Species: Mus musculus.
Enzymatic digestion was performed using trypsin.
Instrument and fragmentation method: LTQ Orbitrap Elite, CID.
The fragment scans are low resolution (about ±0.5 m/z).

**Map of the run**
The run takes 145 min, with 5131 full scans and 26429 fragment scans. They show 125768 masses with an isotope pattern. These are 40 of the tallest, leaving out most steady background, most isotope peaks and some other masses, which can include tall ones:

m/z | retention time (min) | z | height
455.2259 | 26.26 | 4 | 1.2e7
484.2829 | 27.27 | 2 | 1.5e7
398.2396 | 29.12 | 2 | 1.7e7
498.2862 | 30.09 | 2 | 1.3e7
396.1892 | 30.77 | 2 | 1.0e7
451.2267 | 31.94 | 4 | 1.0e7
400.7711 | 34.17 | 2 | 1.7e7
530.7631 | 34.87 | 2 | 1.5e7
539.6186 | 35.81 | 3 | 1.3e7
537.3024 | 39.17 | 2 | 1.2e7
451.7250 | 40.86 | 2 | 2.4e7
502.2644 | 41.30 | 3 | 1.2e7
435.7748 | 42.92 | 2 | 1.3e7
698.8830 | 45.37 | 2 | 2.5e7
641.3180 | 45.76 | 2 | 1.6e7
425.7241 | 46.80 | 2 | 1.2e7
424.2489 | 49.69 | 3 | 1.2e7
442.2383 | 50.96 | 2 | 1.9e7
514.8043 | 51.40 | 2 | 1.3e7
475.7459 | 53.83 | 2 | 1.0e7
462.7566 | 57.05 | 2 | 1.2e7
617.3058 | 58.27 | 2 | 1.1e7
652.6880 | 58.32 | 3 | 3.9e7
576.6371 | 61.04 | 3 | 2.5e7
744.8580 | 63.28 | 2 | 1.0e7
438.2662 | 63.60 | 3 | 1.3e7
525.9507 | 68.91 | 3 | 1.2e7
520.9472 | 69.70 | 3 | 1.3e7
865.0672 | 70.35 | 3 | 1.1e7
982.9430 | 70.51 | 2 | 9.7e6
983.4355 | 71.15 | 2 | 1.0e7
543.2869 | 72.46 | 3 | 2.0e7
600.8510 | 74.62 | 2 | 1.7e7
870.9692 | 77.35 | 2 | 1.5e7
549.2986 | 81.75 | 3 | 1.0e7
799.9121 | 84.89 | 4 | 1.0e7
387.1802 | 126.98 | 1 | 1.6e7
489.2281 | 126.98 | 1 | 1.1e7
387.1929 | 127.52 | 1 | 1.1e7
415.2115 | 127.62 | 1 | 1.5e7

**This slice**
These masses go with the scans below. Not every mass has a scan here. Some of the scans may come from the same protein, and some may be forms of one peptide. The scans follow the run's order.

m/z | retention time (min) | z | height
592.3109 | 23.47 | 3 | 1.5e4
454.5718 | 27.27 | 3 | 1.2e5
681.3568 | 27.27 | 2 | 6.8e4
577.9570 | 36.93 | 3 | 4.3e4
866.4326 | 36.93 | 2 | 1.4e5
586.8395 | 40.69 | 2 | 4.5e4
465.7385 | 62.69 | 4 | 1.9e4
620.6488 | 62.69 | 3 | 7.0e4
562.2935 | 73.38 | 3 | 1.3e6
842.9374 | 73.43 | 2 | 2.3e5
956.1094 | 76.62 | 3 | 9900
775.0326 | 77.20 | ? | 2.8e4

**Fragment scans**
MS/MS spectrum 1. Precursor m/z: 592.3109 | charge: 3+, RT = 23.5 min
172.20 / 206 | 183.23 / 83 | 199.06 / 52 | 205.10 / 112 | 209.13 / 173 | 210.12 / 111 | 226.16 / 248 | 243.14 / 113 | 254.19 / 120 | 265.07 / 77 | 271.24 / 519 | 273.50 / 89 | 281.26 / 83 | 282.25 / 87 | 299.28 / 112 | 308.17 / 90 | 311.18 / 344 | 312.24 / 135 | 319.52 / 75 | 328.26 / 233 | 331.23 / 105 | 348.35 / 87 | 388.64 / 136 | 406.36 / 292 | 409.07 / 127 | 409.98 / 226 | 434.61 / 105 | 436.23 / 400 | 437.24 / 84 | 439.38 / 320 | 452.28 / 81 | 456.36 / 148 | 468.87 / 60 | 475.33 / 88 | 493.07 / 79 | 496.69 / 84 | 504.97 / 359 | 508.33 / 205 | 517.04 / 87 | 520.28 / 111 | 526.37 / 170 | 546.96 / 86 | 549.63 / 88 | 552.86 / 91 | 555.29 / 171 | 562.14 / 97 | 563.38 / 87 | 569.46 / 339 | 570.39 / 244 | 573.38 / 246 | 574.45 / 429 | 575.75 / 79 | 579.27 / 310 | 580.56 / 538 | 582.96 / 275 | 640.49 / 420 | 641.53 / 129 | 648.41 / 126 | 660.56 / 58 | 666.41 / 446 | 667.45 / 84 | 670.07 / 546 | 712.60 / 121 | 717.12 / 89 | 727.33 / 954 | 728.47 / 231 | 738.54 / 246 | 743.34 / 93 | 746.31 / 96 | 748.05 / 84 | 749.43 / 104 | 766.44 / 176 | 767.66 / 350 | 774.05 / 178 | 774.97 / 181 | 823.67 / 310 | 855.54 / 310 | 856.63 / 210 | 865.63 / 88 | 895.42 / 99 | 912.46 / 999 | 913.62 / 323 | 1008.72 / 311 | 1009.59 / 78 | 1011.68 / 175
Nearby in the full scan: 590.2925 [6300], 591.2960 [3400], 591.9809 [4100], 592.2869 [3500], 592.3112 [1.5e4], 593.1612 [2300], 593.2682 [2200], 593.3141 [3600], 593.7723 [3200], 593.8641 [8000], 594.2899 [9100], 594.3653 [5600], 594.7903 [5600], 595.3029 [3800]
Leading candidate: unidentified

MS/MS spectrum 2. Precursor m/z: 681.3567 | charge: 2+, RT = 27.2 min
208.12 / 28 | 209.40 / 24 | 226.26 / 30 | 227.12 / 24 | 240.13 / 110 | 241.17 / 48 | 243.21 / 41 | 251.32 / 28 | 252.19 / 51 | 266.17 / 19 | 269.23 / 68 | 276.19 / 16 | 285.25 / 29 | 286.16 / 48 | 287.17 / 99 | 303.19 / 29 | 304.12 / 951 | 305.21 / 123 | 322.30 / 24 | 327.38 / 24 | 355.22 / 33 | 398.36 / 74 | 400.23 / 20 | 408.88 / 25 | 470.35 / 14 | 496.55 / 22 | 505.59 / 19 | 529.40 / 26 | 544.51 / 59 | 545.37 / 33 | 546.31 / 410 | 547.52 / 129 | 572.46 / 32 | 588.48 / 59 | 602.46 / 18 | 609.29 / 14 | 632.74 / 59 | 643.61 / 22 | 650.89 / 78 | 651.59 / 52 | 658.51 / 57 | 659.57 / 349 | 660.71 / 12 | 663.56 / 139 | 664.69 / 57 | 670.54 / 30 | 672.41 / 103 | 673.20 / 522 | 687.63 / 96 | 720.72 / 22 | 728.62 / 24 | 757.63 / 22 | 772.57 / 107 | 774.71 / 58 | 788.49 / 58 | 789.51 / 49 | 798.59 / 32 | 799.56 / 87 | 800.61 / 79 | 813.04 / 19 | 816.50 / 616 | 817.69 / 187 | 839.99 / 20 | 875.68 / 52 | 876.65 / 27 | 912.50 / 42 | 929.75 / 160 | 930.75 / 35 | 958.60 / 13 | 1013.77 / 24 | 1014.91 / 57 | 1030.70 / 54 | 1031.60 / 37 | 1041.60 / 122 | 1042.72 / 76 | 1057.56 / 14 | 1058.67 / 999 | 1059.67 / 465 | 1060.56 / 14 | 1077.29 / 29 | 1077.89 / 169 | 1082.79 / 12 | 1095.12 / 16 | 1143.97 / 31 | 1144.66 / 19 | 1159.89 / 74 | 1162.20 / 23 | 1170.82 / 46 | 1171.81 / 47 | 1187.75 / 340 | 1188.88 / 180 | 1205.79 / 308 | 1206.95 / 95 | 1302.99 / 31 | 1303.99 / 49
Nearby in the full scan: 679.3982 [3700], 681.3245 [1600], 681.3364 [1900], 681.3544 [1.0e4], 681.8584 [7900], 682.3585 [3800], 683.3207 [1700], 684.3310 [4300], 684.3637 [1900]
Leading candidate: RQTTTVELEER 99%
Source protein: Myomesin-3 (Myom3, A2ABU4)
Identified fragments:
1058.67 → b9
304.12 → y2
816.50 → b7
1059.67 → b9 iso1
546.31 → y4
1187.75 → b10
1205.79 → y10
817.69 → b7 iso1
1188.88 → b10 iso1
1077.89 → y9
929.75 → b8
1041.60 → b9-NH3
672.41 → precursor-H2O²⁺
287.17 → y2-NH3
687.63 → b6
1206.95 → y10 iso1
799.56 → b7-NH3
1042.72 → b9-NH3 iso1
588.48 → b5
658.51 → y5-NH3
875.68 → y7
1170.82 → b10-NH3
930.75 → b8 iso1
798.59 → b7-H2O
670.54 → b6-NH3
285.25 → b2
876.65 → y7 iso1
529.40 → y4-NH3
470.35 → b4-NH3

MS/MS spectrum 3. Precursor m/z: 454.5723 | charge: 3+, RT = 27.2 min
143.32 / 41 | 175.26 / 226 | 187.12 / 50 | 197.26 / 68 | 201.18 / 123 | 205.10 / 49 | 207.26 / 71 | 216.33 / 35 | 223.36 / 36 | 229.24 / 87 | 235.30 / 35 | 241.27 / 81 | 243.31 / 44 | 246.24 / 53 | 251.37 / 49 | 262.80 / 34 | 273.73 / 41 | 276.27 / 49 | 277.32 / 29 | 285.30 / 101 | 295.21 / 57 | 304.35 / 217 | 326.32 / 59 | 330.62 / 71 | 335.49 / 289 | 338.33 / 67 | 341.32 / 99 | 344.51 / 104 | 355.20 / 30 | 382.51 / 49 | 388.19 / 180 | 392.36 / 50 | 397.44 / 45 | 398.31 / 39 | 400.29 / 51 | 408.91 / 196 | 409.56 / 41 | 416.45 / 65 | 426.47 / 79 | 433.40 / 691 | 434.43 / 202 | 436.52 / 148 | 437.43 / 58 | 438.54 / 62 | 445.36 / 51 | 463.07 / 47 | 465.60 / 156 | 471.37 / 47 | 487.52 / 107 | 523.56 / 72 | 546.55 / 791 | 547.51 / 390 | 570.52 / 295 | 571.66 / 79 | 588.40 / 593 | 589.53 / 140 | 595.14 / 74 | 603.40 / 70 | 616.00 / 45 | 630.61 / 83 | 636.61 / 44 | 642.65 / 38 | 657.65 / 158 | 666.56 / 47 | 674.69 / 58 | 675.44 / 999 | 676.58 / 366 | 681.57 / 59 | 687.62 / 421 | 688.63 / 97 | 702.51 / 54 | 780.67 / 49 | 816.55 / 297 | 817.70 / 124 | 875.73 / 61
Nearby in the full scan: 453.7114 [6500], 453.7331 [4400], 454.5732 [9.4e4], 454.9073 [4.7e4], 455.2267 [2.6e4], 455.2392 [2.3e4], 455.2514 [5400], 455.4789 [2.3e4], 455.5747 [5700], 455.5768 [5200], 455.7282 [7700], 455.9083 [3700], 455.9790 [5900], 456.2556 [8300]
Same neutral mass as scan 2, at another charge and at about the same time. Recurring here: scan 2's b2, b5, b6, b7, y2, y4 and y7.
Leading candidate: RQTTTVELEER 99%
Source protein: Myomesin-3 (Myom3, A2ABU4)
Identified fragments:
675.44 → y5
546.55 → y4
433.40 → y3
588.40 → b5
687.62 → b6
676.58 → y5 iso1
816.55 → b7
335.49 → b6-H2O²⁺
175.26 → y1
304.35 → y2
434.43 → y3 iso1
408.91 → b7²⁺
388.19 → y6²⁺
465.60 → b8²⁺
589.53 → b5 iso1
817.70 → b7 iso1
487.52 → b4
344.51 → b6²⁺
285.30 → b2
688.63 → b6 iso1
338.33 → y5²⁺
438.54 → y7²⁺
875.73 → y7

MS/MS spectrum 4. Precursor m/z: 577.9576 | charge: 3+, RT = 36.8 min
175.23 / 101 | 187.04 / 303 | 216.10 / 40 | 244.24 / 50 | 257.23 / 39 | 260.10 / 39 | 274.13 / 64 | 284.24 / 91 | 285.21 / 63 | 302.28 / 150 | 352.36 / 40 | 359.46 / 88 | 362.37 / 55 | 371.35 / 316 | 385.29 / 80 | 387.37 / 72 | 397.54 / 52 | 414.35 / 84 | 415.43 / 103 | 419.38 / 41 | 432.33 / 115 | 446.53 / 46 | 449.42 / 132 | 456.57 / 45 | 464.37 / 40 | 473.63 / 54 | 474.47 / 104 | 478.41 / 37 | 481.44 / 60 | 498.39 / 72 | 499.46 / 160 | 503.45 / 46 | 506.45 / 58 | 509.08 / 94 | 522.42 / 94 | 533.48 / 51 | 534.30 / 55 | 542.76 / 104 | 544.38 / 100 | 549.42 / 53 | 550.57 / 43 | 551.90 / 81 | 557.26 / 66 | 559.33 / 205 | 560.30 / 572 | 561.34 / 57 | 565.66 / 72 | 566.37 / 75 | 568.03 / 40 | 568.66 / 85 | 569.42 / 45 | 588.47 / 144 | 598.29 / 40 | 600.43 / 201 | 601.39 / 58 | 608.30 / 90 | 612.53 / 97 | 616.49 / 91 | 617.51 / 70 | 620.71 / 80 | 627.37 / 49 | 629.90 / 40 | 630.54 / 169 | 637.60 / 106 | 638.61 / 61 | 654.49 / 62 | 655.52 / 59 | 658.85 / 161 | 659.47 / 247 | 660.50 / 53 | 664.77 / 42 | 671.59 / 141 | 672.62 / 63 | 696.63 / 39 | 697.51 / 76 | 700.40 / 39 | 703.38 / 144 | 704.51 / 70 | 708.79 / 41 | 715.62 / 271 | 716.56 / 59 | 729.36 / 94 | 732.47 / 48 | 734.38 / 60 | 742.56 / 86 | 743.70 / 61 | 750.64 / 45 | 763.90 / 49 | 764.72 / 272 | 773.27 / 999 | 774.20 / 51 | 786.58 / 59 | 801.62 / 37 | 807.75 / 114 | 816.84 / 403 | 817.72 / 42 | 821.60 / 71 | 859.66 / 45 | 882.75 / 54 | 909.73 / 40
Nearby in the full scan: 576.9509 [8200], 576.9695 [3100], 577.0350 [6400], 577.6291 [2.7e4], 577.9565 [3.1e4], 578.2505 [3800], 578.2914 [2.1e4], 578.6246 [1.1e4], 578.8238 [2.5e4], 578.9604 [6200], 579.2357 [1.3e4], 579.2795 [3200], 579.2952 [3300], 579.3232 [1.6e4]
Leading candidate: SVSEAGVGESSAATQPVR 99%
Source protein: Myomesin-3 (Myom3, A2ABU4)
Identified fragments:
773.27 → y16²⁺
371.35 → y3
187.04 → b2
659.47 → a8
600.43 → y5
630.54 → b7
499.46 → y4
671.59 → y6
474.47 → b5
415.43 → y8²⁺
175.23 → y1
612.53 → b7-H2O
522.42 → b12-H2O²⁺
742.56 → y7
551.90 → y11²⁺
672.62 → y6 iso1

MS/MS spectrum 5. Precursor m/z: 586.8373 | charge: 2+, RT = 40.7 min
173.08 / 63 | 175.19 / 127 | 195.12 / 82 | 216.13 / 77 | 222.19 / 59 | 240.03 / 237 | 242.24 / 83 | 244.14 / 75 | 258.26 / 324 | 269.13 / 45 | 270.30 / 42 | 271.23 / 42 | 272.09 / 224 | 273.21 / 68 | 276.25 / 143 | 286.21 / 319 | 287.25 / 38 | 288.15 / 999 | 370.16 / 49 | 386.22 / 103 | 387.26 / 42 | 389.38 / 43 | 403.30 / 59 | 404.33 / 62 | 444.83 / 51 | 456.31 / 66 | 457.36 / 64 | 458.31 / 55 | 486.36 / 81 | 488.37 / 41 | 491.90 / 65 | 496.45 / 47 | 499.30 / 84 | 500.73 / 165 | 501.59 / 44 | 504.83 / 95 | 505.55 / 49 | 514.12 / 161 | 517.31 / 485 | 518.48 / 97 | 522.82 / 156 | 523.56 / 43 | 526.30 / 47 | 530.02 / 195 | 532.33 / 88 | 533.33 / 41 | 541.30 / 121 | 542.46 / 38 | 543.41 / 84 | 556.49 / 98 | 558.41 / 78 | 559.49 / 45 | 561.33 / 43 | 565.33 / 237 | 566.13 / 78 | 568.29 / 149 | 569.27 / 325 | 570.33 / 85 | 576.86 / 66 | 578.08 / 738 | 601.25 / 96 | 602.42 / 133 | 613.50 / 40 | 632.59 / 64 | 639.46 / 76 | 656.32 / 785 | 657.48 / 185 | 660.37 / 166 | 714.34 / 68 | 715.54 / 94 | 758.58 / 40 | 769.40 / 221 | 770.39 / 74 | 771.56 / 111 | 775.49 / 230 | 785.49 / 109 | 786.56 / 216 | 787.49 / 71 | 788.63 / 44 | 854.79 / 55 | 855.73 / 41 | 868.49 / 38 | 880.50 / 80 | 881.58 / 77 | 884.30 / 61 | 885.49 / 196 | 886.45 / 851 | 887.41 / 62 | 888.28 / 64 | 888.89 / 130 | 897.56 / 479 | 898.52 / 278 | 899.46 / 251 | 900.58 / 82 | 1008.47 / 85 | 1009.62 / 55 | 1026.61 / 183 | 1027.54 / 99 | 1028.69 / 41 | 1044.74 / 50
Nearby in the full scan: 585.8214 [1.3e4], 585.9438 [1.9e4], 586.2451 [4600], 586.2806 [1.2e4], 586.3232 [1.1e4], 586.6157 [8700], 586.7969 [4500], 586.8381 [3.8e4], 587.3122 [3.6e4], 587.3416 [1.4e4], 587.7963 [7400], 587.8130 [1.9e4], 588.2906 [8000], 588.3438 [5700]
Leading candidate: [+43.0058]-EIVRDIKEK 90%
Source protein: Actin, alpha skeletal muscle (Acta1, P68134) (or a close relative)
Identified fragments:
656.32 → b5
578.08 → precursor-H2O²⁺
517.31 → y4
897.56 → b7
258.26 → a2
286.21 → b2
898.52 → b7 iso1
769.40 → b6
657.48 → b5 iso1
1026.61 → b8
276.25 → y2
541.30 → b4
386.22 → y3-H2O
1027.54 → b8 iso1
518.48 → y4 iso1
1008.47 → b8-H2O
499.30 → y4-H2O
880.50 → b7-NH3
173.08 → b1
404.33 → y3
542.46 → b4 iso1

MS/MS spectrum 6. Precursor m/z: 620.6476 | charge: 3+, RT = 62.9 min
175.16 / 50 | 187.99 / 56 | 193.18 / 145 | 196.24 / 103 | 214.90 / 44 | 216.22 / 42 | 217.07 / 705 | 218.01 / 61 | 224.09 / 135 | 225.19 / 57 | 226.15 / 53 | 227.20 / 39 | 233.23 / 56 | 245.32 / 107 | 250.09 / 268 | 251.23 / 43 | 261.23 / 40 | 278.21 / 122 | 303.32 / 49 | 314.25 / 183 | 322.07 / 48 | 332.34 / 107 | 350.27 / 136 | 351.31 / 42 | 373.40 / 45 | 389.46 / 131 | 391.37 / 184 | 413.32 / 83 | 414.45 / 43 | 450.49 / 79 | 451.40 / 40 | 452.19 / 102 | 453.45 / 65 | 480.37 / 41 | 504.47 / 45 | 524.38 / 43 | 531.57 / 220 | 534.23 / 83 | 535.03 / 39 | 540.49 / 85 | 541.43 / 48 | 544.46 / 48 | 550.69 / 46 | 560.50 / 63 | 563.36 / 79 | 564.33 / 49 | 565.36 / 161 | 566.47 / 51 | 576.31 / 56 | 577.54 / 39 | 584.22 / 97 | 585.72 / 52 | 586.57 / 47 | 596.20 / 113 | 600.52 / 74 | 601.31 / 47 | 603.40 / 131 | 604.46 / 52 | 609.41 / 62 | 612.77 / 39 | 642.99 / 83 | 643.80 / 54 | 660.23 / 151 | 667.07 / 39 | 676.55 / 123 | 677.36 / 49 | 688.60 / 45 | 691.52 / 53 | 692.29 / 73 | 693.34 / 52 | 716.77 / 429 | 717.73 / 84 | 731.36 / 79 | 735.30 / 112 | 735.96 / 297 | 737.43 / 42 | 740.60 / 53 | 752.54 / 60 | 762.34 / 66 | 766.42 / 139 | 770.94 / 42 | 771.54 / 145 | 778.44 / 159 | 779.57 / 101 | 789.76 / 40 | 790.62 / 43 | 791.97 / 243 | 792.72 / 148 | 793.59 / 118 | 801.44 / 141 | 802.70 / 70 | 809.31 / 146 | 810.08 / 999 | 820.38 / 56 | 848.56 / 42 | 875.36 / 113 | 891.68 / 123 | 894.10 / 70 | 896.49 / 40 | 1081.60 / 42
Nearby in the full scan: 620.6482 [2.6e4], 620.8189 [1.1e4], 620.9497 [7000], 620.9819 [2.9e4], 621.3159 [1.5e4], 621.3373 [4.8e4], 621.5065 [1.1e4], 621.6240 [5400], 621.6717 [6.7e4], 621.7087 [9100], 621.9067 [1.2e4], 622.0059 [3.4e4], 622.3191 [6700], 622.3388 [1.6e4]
Leading candidate: NYLGKDAGFDSEIFKR 99%
Source protein: Myomesin-3 (Myom3, A2ABU4)
Identified fragments:
250.09 → a2
791.97 → y14²⁺
391.37 → b3
801.44 → b8-H2O
278.21 → b2
735.30 → y13²⁺
642.99 → y11²⁺
563.36 → y4
692.29 → y5
175.16 → y1
303.32 → y2

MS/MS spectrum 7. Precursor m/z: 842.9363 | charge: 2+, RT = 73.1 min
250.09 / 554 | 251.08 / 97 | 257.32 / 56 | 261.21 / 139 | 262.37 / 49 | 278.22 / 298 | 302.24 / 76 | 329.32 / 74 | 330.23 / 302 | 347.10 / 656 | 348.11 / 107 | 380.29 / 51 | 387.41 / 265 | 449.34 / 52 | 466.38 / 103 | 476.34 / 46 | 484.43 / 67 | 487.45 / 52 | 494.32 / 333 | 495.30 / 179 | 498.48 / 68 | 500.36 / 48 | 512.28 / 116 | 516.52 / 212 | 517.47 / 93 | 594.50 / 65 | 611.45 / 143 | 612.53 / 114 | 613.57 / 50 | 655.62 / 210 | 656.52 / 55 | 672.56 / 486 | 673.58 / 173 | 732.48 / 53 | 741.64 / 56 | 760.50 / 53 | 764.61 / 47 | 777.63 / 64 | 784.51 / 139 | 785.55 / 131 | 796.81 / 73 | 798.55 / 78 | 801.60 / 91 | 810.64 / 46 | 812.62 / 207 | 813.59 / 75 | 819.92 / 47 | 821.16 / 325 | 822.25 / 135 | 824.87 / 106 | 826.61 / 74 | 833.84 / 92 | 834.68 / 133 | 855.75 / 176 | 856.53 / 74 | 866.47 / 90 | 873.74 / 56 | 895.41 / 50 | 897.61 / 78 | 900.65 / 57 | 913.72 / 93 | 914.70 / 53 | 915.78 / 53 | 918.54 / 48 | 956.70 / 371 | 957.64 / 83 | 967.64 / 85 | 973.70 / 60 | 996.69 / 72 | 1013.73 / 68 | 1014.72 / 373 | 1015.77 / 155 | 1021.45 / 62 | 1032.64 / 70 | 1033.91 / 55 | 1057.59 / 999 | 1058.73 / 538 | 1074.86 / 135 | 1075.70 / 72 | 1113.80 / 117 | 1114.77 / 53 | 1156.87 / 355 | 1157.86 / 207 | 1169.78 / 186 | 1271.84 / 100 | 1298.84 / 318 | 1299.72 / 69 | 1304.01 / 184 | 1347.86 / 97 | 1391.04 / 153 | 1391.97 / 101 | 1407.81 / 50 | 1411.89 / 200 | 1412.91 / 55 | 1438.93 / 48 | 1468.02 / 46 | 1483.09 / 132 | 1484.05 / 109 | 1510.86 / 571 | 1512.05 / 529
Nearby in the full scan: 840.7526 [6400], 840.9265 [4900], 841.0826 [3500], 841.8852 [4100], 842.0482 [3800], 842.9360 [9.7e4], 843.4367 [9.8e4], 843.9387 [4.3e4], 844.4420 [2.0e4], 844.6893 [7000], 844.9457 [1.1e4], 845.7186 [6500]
Leading candidate: [+57.0215]-GYSFVTTAEREIVR 85%
Source protein: Actin, alpha skeletal muscle (Acta1, P68134) (or a close relative)
Identified fragments:
347.10 → b3-H2O
1510.86 → b13
250.09 → a2
1512.05 → b13 iso1
672.56 → y5
494.32 → b4-H2O
1298.84 → b11
278.22 → b2
387.41 → y3
516.52 → y4
655.62 → y5-NH3
1411.89 → b12
1169.78 → b10
673.58 → y5 iso1
611.45 → b5
784.51 → y6-NH3
1074.86 → y9
512.28 → b4
517.47 → y4 iso1
801.60 → y6
866.47 → b8-H2O
1075.70 → y9 iso1
1299.72 → b11 iso1
498.48 → y4-H2O
1013.73 → b9
484.43 → a4
973.70 → y8
257.32 → y2-NH3
1412.91 → b12 iso1
656.52 → y5-NH3 iso1
487.45 → y8²⁺
1407.81 → y12

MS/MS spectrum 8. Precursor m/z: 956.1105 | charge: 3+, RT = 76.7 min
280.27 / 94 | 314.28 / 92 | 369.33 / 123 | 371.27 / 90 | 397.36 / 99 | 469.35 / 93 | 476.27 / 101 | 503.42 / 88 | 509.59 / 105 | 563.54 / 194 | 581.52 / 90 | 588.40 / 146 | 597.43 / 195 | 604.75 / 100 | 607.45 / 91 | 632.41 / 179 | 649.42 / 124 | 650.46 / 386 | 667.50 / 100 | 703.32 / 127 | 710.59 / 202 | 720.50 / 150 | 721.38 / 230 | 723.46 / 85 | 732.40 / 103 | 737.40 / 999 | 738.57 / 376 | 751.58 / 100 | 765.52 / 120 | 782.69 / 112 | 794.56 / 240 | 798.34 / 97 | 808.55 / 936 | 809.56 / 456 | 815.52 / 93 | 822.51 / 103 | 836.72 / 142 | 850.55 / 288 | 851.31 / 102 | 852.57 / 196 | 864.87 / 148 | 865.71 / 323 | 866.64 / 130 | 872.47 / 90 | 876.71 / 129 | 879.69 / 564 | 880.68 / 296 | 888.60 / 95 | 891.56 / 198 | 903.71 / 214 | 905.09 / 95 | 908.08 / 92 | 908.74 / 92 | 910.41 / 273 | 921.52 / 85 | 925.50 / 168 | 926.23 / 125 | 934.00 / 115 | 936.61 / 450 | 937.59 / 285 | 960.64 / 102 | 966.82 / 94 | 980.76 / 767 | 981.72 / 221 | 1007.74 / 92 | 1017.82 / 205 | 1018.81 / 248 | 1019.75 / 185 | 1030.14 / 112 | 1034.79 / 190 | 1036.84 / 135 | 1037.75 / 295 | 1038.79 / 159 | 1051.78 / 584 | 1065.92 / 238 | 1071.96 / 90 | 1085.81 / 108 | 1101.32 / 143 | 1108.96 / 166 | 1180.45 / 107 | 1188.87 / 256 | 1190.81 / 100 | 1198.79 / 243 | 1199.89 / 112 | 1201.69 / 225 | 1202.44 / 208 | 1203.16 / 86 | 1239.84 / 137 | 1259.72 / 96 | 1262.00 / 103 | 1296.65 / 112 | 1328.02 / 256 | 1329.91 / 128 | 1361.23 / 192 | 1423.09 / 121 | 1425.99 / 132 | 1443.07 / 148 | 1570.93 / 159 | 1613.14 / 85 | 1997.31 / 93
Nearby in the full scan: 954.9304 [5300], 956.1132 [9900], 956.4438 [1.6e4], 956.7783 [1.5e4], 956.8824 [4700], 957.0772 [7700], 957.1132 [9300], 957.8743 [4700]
Leading candidate: [+57.0215]-EKLC[+57.0215]YVALDFENEM[+15.9949]ATAASSSSLEK 30%; alternatively EK[+57.0215]LC[+57.0215]YVALDFENEM[+15.9949]ATAASSSSLEK 30%; alternatively E[+57.0215]KLC[+57.0215]YVALDFENEM[+15.9949]ATAASSSSLEK 10%
These differ only in where the modification sits.
Source protein: Actin, alpha skeletal muscle (Acta1, P68134) (or a close relative), if the peptide is right
Identified fragments, assuming the first:
737.40 → y7
808.55 → y8
980.76 → y10
1051.78 → y11
879.69 → y9
809.56 → y8 iso1
650.46 → y6
738.57 → y7 iso1
880.68 → y9 iso1
850.55 → b6
1198.79 → y12
1065.92 → b18²⁺
721.38 → y14²⁺
981.72 → y10 iso1
903.71 → b7-H2O
563.54 → y5
1034.79 → b8
1570.93 → y15
720.50 → y7-NH3
588.40 → b4
1239.84 → b22²⁺
1425.99 → b11
1030.14 → b17²⁺
1199.89 → y12 iso1
476.27 → y4
751.58 → b5
921.52 → b7

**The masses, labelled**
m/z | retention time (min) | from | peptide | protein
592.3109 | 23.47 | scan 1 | unlabelled | -
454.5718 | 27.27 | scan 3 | RQTTTVELEER | Myom3
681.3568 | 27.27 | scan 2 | RQTTTVELEER | Myom3
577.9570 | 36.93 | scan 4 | SVSEAGVGESSAATQPVR | Myom3
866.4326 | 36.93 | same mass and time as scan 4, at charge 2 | SVSEAGVGESSAATQPVR | Myom3
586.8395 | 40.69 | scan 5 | [+43.0058]-EIVRDIKEK | Acta1 (or a close relative)
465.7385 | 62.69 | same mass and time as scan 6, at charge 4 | NYLGKDAGFDSEIFKR | Myom3
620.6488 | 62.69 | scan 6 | NYLGKDAGFDSEIFKR | Myom3
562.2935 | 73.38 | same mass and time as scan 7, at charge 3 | [+57.0215]-GYSFVTTAEREIVR | Acta1 (or a close relative)
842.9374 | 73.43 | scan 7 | [+57.0215]-GYSFVTTAEREIVR | Acta1 (or a close relative)
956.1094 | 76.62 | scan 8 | [+57.0215]-EKLC[+57.0215]YVALDFENEM[+15.9949]ATAASSSSLEK (only a guess) | Acta1 (or a close relative), if the peptide is right
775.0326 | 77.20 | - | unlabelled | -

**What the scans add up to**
- Scans 2, 3, 4 and 6: 3 peptides of Myomesin-3 (Myom3, A2ABU4). These scans cover residues 87-97, 249-264 and 677-694 of its 1439 residues.
- Scans 5 and 7: 2 peptides of Actin, alpha skeletal muscle (Acta1, P68134). These scans cover residues 199-217 of its 377 residues. Each could also come from a close relative. Scan 8 may belong here too.